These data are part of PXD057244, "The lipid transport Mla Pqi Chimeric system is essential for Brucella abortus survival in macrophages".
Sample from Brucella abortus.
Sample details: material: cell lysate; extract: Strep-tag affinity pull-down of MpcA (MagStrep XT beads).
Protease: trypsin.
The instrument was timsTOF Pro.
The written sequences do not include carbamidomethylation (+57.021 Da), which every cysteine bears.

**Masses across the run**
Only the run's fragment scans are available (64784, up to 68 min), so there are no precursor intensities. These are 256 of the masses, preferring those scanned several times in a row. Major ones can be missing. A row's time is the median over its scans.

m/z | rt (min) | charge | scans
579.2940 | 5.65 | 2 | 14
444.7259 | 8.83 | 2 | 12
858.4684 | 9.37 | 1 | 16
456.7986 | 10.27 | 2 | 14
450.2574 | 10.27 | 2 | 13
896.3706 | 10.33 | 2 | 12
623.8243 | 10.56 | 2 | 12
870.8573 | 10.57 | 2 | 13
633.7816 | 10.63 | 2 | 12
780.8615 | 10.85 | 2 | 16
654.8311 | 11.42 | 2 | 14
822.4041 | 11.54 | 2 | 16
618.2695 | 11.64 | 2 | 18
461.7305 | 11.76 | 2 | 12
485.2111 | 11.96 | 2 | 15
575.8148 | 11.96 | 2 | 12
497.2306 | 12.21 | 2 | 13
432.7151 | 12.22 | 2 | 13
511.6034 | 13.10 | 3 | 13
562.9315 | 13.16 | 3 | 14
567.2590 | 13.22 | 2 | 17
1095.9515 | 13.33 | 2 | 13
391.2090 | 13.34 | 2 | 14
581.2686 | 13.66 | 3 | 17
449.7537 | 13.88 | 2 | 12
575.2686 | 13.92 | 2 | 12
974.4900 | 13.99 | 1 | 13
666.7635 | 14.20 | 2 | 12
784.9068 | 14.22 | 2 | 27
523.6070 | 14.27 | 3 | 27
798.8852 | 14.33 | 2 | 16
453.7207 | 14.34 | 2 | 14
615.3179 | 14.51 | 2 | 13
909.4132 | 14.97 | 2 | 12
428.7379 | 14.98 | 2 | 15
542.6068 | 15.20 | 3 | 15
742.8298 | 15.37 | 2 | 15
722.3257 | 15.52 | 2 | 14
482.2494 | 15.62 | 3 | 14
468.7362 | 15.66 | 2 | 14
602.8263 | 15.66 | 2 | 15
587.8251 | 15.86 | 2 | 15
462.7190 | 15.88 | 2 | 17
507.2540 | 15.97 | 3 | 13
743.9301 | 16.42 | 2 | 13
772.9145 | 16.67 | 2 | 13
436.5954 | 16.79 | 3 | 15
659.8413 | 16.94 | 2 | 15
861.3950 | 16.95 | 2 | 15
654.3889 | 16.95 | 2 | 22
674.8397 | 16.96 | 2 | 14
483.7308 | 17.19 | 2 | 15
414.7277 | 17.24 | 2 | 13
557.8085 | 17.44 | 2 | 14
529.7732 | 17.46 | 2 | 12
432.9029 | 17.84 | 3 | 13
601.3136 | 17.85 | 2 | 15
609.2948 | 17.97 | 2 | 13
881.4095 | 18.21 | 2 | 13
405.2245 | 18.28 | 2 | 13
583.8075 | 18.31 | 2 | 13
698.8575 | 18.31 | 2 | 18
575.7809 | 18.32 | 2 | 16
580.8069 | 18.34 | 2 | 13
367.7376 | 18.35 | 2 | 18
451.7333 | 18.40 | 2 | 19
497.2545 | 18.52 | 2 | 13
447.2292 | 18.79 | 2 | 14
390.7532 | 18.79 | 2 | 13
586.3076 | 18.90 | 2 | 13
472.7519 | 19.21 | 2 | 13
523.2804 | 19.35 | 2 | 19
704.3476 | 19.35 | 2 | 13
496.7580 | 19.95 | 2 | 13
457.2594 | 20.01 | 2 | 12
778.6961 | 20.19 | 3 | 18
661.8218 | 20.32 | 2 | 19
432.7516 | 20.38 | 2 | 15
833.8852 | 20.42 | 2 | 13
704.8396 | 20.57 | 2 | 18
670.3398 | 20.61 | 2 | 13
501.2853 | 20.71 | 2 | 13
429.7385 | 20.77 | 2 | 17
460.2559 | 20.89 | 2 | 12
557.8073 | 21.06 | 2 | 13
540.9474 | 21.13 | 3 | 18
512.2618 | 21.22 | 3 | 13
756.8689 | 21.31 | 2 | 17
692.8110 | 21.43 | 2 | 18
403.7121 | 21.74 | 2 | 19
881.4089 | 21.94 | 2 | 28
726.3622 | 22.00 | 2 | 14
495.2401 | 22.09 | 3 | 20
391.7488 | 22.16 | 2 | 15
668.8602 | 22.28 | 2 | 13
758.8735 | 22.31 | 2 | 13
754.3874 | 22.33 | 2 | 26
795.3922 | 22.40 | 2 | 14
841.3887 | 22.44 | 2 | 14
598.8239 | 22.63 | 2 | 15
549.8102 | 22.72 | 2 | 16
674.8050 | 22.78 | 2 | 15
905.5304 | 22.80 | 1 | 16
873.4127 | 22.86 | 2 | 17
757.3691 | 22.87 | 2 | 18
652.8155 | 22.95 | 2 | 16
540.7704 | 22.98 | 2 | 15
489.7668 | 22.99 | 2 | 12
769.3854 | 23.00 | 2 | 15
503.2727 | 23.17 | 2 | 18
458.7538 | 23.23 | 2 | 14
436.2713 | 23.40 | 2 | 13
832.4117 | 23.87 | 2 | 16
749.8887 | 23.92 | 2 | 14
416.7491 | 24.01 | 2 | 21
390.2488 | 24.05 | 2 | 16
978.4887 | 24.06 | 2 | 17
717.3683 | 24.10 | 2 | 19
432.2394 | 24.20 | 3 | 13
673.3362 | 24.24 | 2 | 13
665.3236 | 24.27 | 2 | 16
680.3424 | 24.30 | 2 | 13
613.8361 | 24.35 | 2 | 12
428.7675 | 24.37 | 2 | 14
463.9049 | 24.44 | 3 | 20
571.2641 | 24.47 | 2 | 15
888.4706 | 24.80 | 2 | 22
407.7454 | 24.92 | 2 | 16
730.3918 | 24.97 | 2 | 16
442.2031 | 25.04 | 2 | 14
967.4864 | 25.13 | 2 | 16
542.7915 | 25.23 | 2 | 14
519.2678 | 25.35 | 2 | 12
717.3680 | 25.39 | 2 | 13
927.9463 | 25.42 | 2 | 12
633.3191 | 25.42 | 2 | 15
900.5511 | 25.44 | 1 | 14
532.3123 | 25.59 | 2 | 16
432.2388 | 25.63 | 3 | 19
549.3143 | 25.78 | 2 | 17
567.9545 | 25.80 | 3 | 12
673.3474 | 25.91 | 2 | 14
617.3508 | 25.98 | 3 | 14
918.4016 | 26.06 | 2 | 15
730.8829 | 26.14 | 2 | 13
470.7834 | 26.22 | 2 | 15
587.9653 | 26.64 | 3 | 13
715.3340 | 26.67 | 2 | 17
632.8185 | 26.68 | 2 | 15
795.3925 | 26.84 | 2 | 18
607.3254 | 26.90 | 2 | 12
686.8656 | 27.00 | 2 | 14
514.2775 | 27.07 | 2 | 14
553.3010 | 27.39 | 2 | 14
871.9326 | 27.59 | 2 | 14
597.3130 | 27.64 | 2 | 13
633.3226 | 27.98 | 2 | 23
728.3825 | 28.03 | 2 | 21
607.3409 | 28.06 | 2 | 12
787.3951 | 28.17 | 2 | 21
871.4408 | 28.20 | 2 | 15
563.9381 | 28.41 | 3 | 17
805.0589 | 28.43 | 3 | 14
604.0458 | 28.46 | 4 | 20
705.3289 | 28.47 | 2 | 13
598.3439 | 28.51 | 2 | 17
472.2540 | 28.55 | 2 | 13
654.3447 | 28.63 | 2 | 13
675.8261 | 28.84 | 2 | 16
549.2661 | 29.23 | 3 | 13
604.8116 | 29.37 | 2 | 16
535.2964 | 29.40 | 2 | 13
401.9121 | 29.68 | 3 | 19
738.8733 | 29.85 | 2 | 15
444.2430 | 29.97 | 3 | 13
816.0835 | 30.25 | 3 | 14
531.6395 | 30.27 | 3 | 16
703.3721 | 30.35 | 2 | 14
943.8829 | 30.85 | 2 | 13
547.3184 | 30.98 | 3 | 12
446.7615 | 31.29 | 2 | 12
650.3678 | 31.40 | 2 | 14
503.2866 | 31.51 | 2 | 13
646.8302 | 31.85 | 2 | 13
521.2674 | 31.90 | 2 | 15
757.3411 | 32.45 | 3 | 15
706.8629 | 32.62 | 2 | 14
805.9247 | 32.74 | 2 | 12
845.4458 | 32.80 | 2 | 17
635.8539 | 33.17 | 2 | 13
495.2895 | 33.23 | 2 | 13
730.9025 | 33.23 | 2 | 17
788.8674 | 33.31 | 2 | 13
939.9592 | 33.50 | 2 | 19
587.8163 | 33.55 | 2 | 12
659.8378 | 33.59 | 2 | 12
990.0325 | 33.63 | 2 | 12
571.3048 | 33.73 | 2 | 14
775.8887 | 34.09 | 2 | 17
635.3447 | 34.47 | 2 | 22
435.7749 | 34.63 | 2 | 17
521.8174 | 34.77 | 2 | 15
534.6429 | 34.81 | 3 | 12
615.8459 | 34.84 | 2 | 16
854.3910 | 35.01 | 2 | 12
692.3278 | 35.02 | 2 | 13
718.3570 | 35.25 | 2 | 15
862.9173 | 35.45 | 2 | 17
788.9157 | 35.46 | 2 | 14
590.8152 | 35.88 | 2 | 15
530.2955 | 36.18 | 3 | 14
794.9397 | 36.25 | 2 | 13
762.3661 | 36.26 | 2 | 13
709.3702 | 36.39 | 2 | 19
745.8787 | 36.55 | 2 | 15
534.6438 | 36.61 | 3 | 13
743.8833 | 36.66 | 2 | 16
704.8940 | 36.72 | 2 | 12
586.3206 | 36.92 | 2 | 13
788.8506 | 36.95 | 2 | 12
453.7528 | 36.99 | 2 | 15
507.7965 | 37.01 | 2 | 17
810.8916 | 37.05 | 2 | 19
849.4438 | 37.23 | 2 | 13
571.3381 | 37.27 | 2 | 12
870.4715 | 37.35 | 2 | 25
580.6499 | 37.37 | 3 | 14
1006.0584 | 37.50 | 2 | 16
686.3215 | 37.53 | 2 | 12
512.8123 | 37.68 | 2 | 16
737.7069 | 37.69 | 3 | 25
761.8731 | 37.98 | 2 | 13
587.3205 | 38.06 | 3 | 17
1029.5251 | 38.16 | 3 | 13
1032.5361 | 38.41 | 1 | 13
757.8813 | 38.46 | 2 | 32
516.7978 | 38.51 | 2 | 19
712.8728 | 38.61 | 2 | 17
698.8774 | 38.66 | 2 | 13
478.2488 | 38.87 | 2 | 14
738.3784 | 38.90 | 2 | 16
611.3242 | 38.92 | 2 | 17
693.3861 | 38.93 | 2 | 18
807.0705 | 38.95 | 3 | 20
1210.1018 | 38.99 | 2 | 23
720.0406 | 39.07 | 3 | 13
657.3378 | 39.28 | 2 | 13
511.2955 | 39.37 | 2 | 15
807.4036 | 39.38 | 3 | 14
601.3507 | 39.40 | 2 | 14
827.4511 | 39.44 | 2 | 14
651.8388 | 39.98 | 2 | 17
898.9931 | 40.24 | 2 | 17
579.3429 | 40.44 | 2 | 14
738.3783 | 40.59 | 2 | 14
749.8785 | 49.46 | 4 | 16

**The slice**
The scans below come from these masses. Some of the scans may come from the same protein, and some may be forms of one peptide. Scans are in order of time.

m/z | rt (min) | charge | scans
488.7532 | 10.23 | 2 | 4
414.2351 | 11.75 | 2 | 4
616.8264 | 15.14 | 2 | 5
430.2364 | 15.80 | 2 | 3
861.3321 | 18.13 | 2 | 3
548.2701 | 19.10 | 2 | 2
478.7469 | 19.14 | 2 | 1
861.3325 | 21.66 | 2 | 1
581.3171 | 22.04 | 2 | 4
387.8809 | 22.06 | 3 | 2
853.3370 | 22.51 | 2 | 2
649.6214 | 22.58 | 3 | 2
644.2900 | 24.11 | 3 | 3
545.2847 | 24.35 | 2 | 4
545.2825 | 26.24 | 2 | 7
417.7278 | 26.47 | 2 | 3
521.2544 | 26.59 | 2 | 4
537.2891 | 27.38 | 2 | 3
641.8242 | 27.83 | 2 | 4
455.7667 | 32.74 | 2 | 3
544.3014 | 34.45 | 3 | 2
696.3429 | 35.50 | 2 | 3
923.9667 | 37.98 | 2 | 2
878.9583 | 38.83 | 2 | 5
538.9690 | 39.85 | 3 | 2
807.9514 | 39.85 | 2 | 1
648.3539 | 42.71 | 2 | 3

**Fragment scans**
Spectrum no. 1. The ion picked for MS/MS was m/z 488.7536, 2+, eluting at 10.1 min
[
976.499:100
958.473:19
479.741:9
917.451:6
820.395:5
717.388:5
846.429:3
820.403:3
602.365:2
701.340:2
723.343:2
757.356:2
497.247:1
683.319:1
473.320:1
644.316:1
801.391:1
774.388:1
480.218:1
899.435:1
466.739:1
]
Fragment annotation: 480.218 = b5-NH3, 497.247 = b5, 644.316 = b6, 701.340 = b7, 723.343 = y7, 820.395 = y8, 976.499 = precursor
Assignment: RPGGEFGTR (prob. 90%)
Looks chimeric with: MEDEIGKR [z=2] - 473.320 = y4, 602.365 = y5, 717.388 = y6, 846.429 = y7

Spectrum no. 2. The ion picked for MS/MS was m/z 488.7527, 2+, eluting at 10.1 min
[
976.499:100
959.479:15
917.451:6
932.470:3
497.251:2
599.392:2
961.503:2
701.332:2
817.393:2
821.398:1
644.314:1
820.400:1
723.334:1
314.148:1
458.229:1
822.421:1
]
The same precursor as scan 1 and at about the same time. The peaks in common include that scan's b5, b6, b7, y7 and y8.
Fragment annotation: 314.148 = b6-NH3^2, 497.251 = b5, 644.314 = b6, 701.332 = b7, 723.334 = y7, 820.400 = y8, 821.398 = y8 M+1, 976.499 = precursor
Assignment: RPGGEFGTR (prob. 90%)

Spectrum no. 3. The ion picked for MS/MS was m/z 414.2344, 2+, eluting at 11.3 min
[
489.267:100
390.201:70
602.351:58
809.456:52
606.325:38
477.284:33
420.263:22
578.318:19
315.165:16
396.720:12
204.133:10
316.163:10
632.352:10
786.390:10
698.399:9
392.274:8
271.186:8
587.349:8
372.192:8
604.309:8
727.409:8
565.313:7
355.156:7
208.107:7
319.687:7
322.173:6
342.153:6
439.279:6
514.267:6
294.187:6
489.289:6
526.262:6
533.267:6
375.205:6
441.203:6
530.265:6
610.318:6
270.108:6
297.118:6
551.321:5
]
Fragment annotation: 204.133 = y2, 208.107 = b2-H2O, 315.165 = y3-H2O, 322.173 = b3-NH3, 372.192 = y4-H2O, 390.201 = y4, 420.263 = b4-H2O, 477.284 = b5-H2O, 489.267 = y5, 602.351 = y6, 606.325 = b6-H2O
Assignment: QPIVGEGK (prob. 99%)

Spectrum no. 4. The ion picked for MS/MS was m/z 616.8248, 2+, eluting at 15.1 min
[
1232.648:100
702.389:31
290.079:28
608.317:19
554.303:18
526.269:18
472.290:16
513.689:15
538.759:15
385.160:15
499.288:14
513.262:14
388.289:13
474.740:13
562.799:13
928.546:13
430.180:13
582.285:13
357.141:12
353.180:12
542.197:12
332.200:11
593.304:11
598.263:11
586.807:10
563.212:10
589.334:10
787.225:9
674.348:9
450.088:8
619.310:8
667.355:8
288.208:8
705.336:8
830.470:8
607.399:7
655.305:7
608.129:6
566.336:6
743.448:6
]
Fragment annotation: 288.208 = y2, 290.079 = b2, 385.160 = b3-H2O, 472.290 = y8^2, 608.317 = precursor-NH3^2, 702.389 = y6, 830.470 = y7, 1232.648 = precursor
Assignment: CEIKNVNSIR (prob. 90%)

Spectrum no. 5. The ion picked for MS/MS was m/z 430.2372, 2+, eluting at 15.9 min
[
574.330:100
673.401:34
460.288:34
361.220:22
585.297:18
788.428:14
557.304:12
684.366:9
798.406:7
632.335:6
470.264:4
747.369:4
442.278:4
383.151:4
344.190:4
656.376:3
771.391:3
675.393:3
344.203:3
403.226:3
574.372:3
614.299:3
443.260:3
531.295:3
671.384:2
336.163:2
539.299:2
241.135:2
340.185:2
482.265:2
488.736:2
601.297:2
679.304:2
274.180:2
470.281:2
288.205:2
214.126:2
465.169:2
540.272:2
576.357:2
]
Fragment annotation: 344.190 = y3-NH3, 361.220 = y3, 442.278 = y4-H2O, 443.260 = y4-NH3, 460.288 = y4, 557.304 = y5-NH3, 574.330 = y5, 656.376 = y6-NH3, 673.401 = y6, 788.428 = y7
Assignment: ADVNVSVR (prob. 99%)

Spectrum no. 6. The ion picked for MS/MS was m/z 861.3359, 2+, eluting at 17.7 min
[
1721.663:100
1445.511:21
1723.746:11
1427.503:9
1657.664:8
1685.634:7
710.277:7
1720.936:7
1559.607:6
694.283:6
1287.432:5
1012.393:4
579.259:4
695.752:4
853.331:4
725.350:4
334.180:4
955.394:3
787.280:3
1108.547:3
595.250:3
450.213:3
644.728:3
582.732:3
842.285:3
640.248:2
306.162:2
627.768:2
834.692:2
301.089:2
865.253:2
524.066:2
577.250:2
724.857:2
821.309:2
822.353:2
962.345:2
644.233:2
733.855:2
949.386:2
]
Fragment annotation: 306.162 = y2, 334.180 = b3, 450.213 = y4, 577.250 = b5-H2O, 579.259 = y5, 595.250 = b5, 644.233 = y11^2, 694.283 = y6, 710.277 = b6, 1012.393 = y9, 1287.432 = y11, 1427.503 = y13-H2O, 1445.511 = y13, 1721.663 = precursor
Assignment: YLGTCDGNM(+15.99)DEGSMR (prob. 99%)

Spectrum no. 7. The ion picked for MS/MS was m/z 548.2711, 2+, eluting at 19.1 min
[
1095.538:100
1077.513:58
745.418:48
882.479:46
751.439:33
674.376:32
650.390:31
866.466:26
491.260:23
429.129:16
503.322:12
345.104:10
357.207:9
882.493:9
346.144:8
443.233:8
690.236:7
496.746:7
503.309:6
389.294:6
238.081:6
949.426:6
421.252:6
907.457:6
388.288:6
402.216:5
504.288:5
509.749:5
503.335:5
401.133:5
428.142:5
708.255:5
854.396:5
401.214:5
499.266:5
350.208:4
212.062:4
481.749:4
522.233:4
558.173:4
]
Fragment annotation: 345.104 = b3, 388.288 = y3, 428.142 = b4-H2O, 429.129 = b4-NH3, 481.749 = y8-H2O^2, 503.322 = y4, 504.288 = FDKL internal, 650.390 = y5, 690.236 = b6-H2O, 708.255 = b6, 751.439 = y6, 866.466 = y7, 949.426 = b8, 1095.538 = precursor
Assignment: DNDTFDKLK (prob. 99%)

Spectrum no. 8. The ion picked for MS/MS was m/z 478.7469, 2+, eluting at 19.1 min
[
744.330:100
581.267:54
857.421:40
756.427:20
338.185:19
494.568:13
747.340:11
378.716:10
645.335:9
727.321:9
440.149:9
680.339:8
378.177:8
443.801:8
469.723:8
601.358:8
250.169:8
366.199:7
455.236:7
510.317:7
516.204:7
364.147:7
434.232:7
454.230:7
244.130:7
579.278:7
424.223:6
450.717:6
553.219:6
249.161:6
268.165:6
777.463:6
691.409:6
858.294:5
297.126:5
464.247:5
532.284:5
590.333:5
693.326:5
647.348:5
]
Fragment annotation: 338.185 = y2, 581.267 = y4, 744.330 = y5, 857.421 = y6
Assignment: VLYQDYR (prob. 98%)

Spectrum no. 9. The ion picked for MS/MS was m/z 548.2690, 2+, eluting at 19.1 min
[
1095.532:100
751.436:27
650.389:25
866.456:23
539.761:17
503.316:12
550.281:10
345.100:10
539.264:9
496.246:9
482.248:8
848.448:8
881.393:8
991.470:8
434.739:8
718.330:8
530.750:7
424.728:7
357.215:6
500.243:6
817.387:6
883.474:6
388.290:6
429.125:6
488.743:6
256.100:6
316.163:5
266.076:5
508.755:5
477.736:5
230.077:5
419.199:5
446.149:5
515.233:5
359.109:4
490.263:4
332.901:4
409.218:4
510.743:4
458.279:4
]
The same precursor as scan 7 and at about the same time. Recurring here: scan 7's b3, y3, y4, y5, y6 and y7.
Fragment annotation: 230.077 = b2, 345.100 = b3, 388.290 = y3, 424.728 = y7-H2O^2, 429.125 = b4-NH3, 446.149 = b4, 482.248 = y8-NH3^2, 503.316 = y4, 539.264 = precursor-H2O^2, 539.761 = precursor-NH3^2, 650.389 = y5, 751.436 = y6, 848.448 = y7-H2O, 866.456 = y7, 1095.532 = precursor
Assignment: DNDTFDKLK (prob. 99%)

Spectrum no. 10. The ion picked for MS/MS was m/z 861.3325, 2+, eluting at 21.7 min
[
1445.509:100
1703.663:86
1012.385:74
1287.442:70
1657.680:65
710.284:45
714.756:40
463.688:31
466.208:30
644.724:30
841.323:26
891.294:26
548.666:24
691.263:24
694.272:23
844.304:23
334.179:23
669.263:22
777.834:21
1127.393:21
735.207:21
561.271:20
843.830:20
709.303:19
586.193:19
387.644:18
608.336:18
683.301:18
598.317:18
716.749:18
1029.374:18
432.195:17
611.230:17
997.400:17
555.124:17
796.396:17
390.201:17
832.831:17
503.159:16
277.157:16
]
Same precursor as scan 6, but 4 min later. A modification may sit on another residue here, which would move the fragments between the two sites. Shared peaks include scan 6's b3, b6, y11 and y13.
Fragment annotation: 277.157 = b2, 334.179 = b3, 432.195 = LGTC internal, 466.208 = y4, 710.284 = b6, 714.756 = y13-NH3^2, 841.323 = y7, 1012.385 = b9, 1127.393 = b10, 1287.442 = y11, 1445.509 = y13
Assignment: YLGTCDGNMDEGSM(+15.99)R (prob. 95%)

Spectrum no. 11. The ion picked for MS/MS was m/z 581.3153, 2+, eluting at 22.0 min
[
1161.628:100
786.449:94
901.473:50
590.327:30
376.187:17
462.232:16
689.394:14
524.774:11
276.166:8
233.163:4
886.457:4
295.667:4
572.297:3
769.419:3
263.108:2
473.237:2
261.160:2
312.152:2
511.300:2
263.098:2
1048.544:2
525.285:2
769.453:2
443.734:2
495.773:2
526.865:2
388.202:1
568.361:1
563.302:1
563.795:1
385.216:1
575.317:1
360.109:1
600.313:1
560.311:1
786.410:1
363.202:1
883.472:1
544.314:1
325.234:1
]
Fragment annotation: 233.163 = a2, 261.160 = b2, 276.166 = y2, 295.667 = y5^2, 376.187 = b3, 385.216 = y7-NH3^2, 443.734 = b8^2, 462.232 = y4, 473.237 = b4, 524.774 = y9^2, 590.327 = y5, 689.394 = y6, 769.419 = y7-NH3, 786.449 = y7, 883.472 = y8-H2O, 886.457 = b8, 901.473 = y8, 1048.544 = y9, 1161.628 = precursor
Assignment: LFDPVKGETR (prob. 99%)

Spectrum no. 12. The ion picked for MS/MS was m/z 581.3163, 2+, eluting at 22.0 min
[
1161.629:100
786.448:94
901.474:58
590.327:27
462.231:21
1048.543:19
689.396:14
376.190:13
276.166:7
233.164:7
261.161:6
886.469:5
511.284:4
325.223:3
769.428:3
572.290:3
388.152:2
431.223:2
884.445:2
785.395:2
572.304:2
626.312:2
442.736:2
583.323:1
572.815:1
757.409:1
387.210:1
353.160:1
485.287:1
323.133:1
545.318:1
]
The same precursor as scan 11 and at about the same time. Recurring here: that scan's b8, y2, y4, y5, y6, y7, y8 and y9.
Fragment annotation: 233.164 = a2, 261.161 = b2, 276.166 = y2, 325.223 = PVK internal, 376.190 = b3, 462.231 = y4, 572.304 = b5, 590.327 = y5, 689.396 = y6, 769.428 = y7-NH3, 786.448 = y7, 884.445 = y8-NH3, 886.469 = b8, 901.474 = y8, 1048.543 = y9, 1161.629 = precursor
Assignment: LFDPVKGETR (prob. 99%)

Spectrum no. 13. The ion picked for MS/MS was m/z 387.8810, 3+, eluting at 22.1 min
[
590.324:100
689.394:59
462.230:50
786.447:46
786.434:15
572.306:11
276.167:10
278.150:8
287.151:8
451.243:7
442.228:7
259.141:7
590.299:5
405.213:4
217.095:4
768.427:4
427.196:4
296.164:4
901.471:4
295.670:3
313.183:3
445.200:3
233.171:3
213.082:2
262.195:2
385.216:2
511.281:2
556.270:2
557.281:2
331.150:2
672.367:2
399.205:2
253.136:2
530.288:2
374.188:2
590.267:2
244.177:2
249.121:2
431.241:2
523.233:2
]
The same neutral mass as scan 12, at another charge and at about the same time. Recurring here: that scan's b5, y2, y4, y5, y6, y7 and y8.
Fragment annotation: 259.141 = y2-NH3, 276.167 = y2, 287.151 = y5-NH3^2, 295.670 = y5^2, 385.216 = y7-NH3^2, 405.213 = y3, 442.228 = y8-H2O^2, 445.200 = y4-NH3, 451.243 = y8^2, 462.230 = y4, 572.306 = b5, 590.324 = y5, 672.367 = y6-NH3, 689.394 = y6, 768.427 = y7-H2O, 786.447 = y7, 901.471 = y8
Assignment: LFDPVKGETR (prob. 99%)

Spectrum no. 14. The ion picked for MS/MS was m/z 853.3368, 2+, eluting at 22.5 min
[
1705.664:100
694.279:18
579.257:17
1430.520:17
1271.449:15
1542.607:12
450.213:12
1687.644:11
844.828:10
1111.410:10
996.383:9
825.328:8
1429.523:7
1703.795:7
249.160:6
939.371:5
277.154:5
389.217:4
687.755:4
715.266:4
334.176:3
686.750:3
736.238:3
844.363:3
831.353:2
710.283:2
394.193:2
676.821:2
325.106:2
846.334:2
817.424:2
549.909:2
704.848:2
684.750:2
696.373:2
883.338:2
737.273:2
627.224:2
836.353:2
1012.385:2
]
Compared with scan 10, the neutral mass is about 15.99 Da lighter. Shared peaks include scan 10's b2, b3, b6 and b9. Moved by the same mass: scan 10's y4 to 450.213, y7 to 825.328, y11 to 1271.449, y13 to 1429.523.
Fragment annotation: 249.160 = a2, 277.154 = b2, 334.176 = b3, 450.213 = y4, 579.257 = y5, 627.224 = y11-H2O^2, 686.750 = y12^2, 694.279 = y6, 710.283 = b6, 715.266 = y13^2, 825.328 = y7, 844.828 = precursor-NH3^2, 939.371 = y8, 996.383 = y9, 1012.385 = b9, 1111.410 = y10, 1271.449 = y11, 1429.523 = y13, 1542.607 = y14, 1705.664 = precursor
Assignment: YLGTCDGNMDEGSMR (prob. 99%)

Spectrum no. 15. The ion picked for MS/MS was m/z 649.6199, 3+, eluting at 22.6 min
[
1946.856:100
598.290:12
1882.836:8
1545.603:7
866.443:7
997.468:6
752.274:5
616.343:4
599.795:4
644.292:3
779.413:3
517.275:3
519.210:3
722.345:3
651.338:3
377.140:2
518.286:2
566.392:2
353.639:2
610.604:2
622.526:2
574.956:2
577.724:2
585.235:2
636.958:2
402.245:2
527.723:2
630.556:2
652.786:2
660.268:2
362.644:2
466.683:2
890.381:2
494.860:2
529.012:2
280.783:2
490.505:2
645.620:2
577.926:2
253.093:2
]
Fragment annotation: 402.245 = y3, 466.683 = b8-H2O^2, 517.275 = y4, 598.290 = y10^2, 616.343 = y5, 722.345 = y12-NH3^2, 752.274 = b6, 779.413 = y6, 866.443 = y7, 997.468 = y8, 1545.603 = b13, 1946.856 = precursor
Assignment: SM(+15.99)HDQHPTMSYVDLNR (prob. 90%)

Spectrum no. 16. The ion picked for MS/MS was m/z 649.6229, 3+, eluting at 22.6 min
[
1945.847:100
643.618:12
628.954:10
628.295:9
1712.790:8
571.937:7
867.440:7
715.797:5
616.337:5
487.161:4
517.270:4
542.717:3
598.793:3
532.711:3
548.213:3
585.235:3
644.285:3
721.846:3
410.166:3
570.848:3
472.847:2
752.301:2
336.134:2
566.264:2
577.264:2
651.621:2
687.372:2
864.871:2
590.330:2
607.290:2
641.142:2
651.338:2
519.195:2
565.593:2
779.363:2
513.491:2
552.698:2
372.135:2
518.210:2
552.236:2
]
Fragment annotation: 372.135 = b3, 487.161 = b4, 517.270 = y4, 616.337 = y5, 643.618 = precursor-H2O^3, 715.797 = b12^2, 721.846 = y12-H2O^2, 779.363 = y13-H2O^2, 1712.790 = y14
Assignment: SM(+15.99)HDQHPTMSYVDLNR (prob. 90%)

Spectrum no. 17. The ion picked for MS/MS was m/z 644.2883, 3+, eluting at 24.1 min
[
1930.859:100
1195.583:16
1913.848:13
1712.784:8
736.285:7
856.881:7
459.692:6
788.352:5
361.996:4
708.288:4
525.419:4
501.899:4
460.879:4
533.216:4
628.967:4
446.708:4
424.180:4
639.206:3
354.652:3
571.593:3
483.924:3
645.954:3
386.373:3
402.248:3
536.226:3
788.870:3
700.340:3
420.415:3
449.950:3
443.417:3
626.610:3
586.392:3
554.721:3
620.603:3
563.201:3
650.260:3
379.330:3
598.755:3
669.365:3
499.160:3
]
Fragment annotation: 402.248 = y3, 533.216 = b9^2, 708.288 = a6, 736.285 = b6, 788.352 = y13^2, 856.881 = y14^2, 1195.583 = y10, 1712.784 = y14, 1930.859 = precursor
Assignment: SMHDQHPTMSYVDLNR (prob. 90%)

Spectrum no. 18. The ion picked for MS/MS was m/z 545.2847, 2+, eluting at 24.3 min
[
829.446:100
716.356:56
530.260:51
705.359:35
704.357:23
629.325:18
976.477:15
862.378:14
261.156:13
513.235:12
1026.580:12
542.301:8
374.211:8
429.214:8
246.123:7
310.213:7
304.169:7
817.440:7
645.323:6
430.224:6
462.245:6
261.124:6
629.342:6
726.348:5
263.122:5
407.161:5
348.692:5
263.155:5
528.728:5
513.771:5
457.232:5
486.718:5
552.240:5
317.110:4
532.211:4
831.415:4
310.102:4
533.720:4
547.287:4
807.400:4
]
Fragment annotation: 261.124 = b2, 261.156 = y2, 310.213 = b3-CH4SO, 374.211 = b3, 513.235 = y5-NH3, 530.260 = y5, 542.301 = b5-H2O, 629.325 = y6, 716.356 = y7, 829.446 = y8, 976.477 = y9
Assignment: IM(+15.99)ISVGPDNK (prob. 99%)

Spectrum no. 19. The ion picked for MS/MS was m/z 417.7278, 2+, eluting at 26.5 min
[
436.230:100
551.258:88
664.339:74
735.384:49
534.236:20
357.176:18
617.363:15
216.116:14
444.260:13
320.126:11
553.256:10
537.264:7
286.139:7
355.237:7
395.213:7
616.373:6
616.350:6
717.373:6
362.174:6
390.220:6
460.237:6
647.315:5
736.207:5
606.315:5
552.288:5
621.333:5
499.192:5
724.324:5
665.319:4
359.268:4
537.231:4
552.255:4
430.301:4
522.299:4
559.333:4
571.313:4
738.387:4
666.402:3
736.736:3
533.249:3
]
Fragment annotation: no assignments
Assignment: none found

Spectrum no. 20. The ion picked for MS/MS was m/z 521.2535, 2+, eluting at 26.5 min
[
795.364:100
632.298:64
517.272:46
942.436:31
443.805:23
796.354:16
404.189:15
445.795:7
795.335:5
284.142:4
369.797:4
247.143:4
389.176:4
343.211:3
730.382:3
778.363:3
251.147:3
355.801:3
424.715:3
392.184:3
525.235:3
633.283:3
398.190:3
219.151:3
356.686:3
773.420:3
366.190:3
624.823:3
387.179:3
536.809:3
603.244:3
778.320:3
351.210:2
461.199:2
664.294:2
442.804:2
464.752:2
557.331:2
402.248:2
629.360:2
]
Fragment annotation: 219.151 = a2, 247.143 = b2, 389.176 = y6-H2O^2, 392.184 = YDI internal, 398.190 = y6^2, 404.189 = y3, 517.272 = y4, 525.235 = b4, 632.298 = y5, 795.364 = y6, 942.436 = y7
Assignment: VFYDINDR (prob. 99%)

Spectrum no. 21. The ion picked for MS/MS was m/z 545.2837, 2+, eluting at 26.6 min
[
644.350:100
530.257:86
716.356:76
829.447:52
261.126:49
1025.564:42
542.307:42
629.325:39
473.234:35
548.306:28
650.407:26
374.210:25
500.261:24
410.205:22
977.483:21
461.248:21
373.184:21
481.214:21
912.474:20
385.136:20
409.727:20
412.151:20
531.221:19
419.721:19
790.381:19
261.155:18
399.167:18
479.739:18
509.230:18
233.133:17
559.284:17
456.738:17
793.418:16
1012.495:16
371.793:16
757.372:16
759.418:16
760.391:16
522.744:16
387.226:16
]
The same precursor as scan 18, but 2 min later. The peaks in common include scan 18's b2, b3, y2, y5, y6, y7 and y8.
Fragment annotation: 233.133 = a2, 261.126 = b2, 261.155 = y2, 374.210 = b3, 473.234 = y4, 479.739 = y9-H2O^2, 530.257 = y5, 629.325 = y6, 716.356 = y7, 829.447 = y8, 912.474 = y9-CH4SO
Assignment: IM(+15.99)ISVGPDNK (prob. 99%)

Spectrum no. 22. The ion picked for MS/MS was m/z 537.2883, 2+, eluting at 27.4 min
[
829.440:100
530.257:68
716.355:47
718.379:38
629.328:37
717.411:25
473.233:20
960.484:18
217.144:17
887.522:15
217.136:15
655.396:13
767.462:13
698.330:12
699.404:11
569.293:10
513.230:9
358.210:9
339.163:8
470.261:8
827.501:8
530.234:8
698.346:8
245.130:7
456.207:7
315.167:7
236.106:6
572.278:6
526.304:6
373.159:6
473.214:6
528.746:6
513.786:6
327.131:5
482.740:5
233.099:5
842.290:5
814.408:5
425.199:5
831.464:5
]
Compared with scan 21, this peptide measures about 15.99 Da lighter. Recurring here: that scan's y4, y5, y6, y7 and y8. Shifted by that mass: that scan's b2 to 245.130, b3 to 358.210.
Fragment annotation: 217.136 = a2, 245.130 = b2, 315.167 = y6^2, 327.131 = PDN internal, 358.210 = b3, 456.207 = y4-NH3, 473.233 = y4, 513.230 = y5-NH3, 526.304 = b5-H2O, 530.257 = y5, 629.328 = y6, 698.346 = y7-H2O, 716.355 = y7, 829.440 = y8, 960.484 = y9
Assignment: IMISVGPDNK (prob. 99%)

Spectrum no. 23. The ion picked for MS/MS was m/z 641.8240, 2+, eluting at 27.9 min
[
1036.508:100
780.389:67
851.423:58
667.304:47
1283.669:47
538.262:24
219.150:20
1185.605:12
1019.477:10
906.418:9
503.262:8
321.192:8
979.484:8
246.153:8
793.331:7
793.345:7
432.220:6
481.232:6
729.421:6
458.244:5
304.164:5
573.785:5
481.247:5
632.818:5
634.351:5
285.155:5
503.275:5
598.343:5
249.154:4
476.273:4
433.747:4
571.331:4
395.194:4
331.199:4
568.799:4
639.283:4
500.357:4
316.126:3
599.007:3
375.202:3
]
Fragment annotation: 219.150 = a2, 246.153 = y2, 285.155 = VGQ internal, 304.164 = b3, 375.202 = y3, 432.220 = b4, 481.247 = y8-H2O^2, 503.262 = b5, 538.262 = y4, 598.343 = b6-H2O, 632.818 = precursor-H2O^2, 667.304 = y5, 780.389 = y6, 851.423 = y7, 979.484 = y8, 1019.477 = b9-H2O, 1036.508 = y9
Assignment: FVGQAIEYEAR (prob. 99%)

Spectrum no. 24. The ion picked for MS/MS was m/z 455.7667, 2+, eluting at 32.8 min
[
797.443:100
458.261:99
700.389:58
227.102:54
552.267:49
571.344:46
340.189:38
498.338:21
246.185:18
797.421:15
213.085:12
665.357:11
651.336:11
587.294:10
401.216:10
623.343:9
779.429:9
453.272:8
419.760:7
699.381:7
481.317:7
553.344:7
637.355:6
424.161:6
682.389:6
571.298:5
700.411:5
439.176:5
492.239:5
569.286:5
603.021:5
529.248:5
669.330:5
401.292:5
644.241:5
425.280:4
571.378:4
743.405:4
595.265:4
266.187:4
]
Fragment annotation: 227.102 = PE internal, 246.185 = y2, 340.189 = b3, 425.280 = a4, 453.272 = b4, 458.261 = y4, 552.267 = PELPD internal, 553.344 = y5-H2O, 571.344 = y5, 637.355 = a6, 651.336 = PELPDV internal, 665.357 = b6, 682.389 = y6-H2O, 700.389 = y6, 779.429 = y7-H2O, 797.443 = y7
Assignment: LPELPDVK (prob. 99%)

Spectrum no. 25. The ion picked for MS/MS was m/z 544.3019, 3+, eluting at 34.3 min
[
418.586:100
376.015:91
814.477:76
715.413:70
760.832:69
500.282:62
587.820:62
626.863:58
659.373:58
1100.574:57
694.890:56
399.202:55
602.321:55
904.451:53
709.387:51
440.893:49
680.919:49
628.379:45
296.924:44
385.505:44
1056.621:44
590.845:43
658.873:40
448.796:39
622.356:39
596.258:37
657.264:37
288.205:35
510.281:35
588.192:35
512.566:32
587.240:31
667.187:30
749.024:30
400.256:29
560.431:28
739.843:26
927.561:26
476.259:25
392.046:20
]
Fragment annotation: 288.205 = y2, 500.282 = y4, 602.321 = y10^2, 626.863 = y11-CH4SO^2, 628.379 = y5, 658.873 = y11^2, 659.373 = y11^2 M+1, 715.413 = y6, 814.477 = y7, 927.561 = y8, 1056.621 = y9
Assignment: SGVALM(+15.99)EIVSKPDLR (prob. 99%)

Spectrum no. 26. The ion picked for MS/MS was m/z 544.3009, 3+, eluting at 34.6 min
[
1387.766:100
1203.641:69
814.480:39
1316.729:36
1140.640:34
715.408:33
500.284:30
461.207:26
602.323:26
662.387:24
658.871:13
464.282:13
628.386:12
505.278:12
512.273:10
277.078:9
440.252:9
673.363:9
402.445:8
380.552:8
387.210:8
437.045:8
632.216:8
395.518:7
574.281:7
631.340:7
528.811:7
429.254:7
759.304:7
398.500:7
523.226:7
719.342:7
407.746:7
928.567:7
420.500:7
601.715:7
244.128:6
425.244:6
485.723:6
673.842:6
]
Same precursor as scan 25 and at about the same time. Shared peaks include that scan's y4, y5, y6, y7, y10^2 and y11^2.
Fragment annotation: 244.128 = b3, 407.746 = y7^2, 461.207 = ALM(+15.99)E internal, 464.282 = y8^2, 500.284 = y4, 528.811 = y9^2, 602.323 = y10^2, 628.386 = y5, 658.871 = y11^2, 715.408 = y6, 814.480 = y7, 1203.641 = y10, 1316.729 = y11, 1387.766 = y12
Assignment: SGVALM(+15.99)EIVSKPDLR (prob. 99%)

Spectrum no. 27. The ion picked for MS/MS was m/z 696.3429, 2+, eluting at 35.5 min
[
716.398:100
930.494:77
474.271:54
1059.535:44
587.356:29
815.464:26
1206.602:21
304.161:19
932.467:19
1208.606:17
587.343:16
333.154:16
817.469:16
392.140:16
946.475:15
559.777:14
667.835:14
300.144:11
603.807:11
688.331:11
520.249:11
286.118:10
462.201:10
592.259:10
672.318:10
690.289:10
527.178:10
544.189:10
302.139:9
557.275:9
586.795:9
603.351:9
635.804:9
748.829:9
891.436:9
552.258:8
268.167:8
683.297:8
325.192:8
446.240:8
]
Fragment annotation: 304.161 = y2, 333.154 = b3, 462.201 = b4, 474.271 = y4, 587.356 = y5, 603.807 = y10^2, 667.835 = y11^2, 716.398 = y6, 815.464 = y7, 930.494 = y8, 1059.535 = y9, 1206.602 = y10
Assignment: GQFEDVEIGIER (prob. 99%)

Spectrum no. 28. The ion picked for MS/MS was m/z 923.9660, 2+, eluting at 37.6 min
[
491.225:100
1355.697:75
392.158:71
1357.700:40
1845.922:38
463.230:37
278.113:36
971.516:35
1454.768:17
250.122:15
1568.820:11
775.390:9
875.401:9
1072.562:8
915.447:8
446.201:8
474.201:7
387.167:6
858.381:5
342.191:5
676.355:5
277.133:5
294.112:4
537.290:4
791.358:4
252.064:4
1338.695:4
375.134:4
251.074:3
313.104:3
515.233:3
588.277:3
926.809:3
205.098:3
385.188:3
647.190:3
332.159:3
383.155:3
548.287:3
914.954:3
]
Fragment annotation: no assignments
Assignment: no peptide assigned
Some peaks fit a peptide that may have been co-isolated: NYNVPWTPVTAQNVDK [z=2] - 278.113 = b2, 392.158 = b3, 491.225 = b4, 588.277 = b5, 775.390 = y7, 875.401 = b7, 971.516 = y9, 1072.562 = y10, 1355.697 = y12, 1454.768 = y13

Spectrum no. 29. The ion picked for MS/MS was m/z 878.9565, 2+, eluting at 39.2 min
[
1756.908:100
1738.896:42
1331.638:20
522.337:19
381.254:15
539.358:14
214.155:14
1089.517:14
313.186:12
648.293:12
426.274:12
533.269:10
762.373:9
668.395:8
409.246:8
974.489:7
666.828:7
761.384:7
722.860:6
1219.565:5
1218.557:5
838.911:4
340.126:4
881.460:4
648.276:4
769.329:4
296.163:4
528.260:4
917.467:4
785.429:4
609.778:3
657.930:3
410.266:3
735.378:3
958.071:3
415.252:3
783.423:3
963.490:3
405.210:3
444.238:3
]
Fragment annotation: 214.155 = a2, 296.163 = b3-NH3, 313.186 = b3, 405.210 = y3, 409.246 = b4-NH3, 426.274 = b4, 533.269 = y4, 539.358 = b5, 609.778 = y11^2, 648.293 = y5, 668.395 = b6, 722.860 = y13^2, 761.384 = y6, 783.423 = b7, 917.467 = y8, 974.489 = y9, 1089.517 = y10, 1218.557 = y11, 1219.565 = y11 M+1, 1331.638 = y12, 1756.908 = precursor
Assignment: QIAILEDGGVIDQETR (prob. 99%)

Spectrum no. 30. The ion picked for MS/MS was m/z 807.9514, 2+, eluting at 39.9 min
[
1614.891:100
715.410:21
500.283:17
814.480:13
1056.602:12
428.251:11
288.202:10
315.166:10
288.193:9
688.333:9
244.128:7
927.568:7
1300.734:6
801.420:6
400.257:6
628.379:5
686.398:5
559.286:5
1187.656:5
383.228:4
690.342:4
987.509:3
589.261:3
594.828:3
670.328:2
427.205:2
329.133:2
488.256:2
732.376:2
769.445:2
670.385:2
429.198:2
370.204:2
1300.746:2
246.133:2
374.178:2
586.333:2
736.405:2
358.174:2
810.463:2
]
Against scan 26, the neutral mass is about 15.99 Da lighter. The peaks in common include that scan's b3, y4, y5, y6 and y7. Shifted by that mass: that scan's y10 to 1187.656, y11 to 1300.734.
Fragment annotation: 244.128 = b3, 288.202 = y2, 315.166 = b4, 400.257 = a5, 428.251 = b5, 500.283 = y4, 559.286 = b6, 628.379 = y5, 670.328 = b7-H2O, 686.398 = y12^2, 688.333 = b7, 715.410 = y6, 801.420 = b8, 814.480 = y7, 927.568 = y8, 987.509 = b10, 1056.602 = y9, 1187.656 = y10, 1300.734 = y11, 1614.891 = precursor
Assignment: SGVALMEIVSKPDLR (prob. 99%)

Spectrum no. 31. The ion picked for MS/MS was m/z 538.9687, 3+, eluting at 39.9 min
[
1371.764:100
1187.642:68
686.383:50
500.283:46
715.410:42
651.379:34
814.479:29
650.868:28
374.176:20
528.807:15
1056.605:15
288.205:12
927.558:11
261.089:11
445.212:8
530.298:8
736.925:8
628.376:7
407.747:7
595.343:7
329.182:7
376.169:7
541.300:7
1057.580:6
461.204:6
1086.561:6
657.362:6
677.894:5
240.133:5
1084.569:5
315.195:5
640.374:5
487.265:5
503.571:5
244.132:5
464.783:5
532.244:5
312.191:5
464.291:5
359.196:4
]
Same neutral mass as scan 30, in a different charge state and at about the same time. Shared peaks include that scan's y4, y5, y6, y7, y8, y9, y10 and y12^2.
Fragment annotation: 244.132 = b3, 261.089 = ME internal, 288.205 = y2, 374.176 = LME internal, 407.747 = y7^2, 445.212 = ALME internal, 464.291 = y8^2, 500.283 = y4, 528.807 = y9^2, 628.376 = y5, 650.868 = y11^2, 686.383 = y12^2, 715.410 = y6, 814.479 = y7, 927.558 = y8, 1056.605 = y9, 1187.642 = y10, 1371.764 = y12
Assignment: SGVALMEIVSKPDLR (prob. 99%)

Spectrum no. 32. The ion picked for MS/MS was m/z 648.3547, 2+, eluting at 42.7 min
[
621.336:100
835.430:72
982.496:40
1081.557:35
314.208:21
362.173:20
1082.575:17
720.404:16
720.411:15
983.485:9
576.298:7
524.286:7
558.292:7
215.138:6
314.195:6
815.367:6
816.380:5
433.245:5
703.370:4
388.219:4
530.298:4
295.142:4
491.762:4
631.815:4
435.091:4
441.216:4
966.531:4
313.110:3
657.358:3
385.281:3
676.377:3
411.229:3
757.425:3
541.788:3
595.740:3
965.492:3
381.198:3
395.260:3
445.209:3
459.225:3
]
Fragment annotation: 215.138 = b2, 314.208 = b3, 362.173 = VFD internal, 459.225 = FDVP internal, 491.762 = y8^2, 524.286 = y4, 558.292 = b5-H2O, 576.298 = b5, 621.336 = y5, 657.358 = b6-H2O, 703.370 = y6-NH3, 720.404 = y6, 835.430 = y7, 965.492 = y8-NH3, 982.496 = y8, 1081.557 = y9
Assignment: TLVFDVPTTFR (prob. 99%)

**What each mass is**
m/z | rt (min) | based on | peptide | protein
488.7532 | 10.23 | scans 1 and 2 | RPGGEFGTR | gatB
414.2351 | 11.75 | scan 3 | QPIVGEGK | gatB
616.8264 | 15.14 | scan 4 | CEIKNVNSIR | gatB
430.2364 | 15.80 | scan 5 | ADVNVSVR | gatB
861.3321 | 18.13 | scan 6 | YLGTCDGNM(+15.99)DEGSMR | gatB
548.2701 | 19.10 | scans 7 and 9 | DNDTFDKLK | Outer membrane protein beta-barrel domain-containing protein (Q57C42)
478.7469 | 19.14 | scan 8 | VLYQDYR | Outer membrane protein beta-barrel domain-containing protein (Q57C42)
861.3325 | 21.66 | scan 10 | YLGTCDGNMDEGSM(+15.99)R | gatB
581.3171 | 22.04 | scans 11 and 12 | LFDPVKGETR | gatB
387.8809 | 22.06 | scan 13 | LFDPVKGETR | gatB
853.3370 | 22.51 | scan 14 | YLGTCDGNMDEGSMR | gatB
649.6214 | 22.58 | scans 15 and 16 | SM(+15.99)HDQHPTMSYVDLNR | gatB
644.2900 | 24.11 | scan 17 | SMHDQHPTMSYVDLNR | gatB
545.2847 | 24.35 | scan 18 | IM(+15.99)ISVGPDNK | gatB
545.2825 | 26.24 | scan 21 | IM(+15.99)ISVGPDNK | gatB
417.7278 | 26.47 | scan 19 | not assigned | -
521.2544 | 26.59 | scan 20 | VFYDINDR | Outer membrane protein beta-barrel domain-containing protein (Q57C42)
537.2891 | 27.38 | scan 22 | IMISVGPDNK | gatB
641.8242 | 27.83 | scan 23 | FVGQAIEYEAR | gatB
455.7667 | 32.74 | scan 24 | LPELPDVK | gatB
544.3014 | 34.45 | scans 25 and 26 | SGVALM(+15.99)EIVSKPDLR | gatB
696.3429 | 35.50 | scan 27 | GQFEDVEIGIER | gatB
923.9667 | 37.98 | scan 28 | not assigned | -
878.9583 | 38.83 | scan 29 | QIAILEDGGVIDQETR | gatB
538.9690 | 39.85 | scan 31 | SGVALMEIVSKPDLR | gatB
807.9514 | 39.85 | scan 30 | SGVALMEIVSKPDLR | gatB
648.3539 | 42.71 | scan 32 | TLVFDVPTTFR | Outer membrane protein beta-barrel domain-containing protein (Q57C42)

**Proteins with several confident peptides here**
- Scans 1, 2, 3, 4, 5, 6, 10, 11, 12, 13, 14, 15, 16, 17, 18, 21, 22, 23, 24, 25, 26, 27, 29, 30 and 31: 13 peptides of Aspartyl/glutamyl-tRNA(Asn/Gln) amidotransferase subunit B (gatB, Q57DK8). These scans cover residues 116-145, 155-185, 203-255, 257-282 and 318-325 of its 500 residues.
- Scans 7, 8, 9, 20 and 32: 4 peptides of Outer membrane protein beta-barrel domain-containing protein (BruAb1_1464, Q57C42). These scans cover residues 184-191, 221-231 and 236-251 of its 267 residues.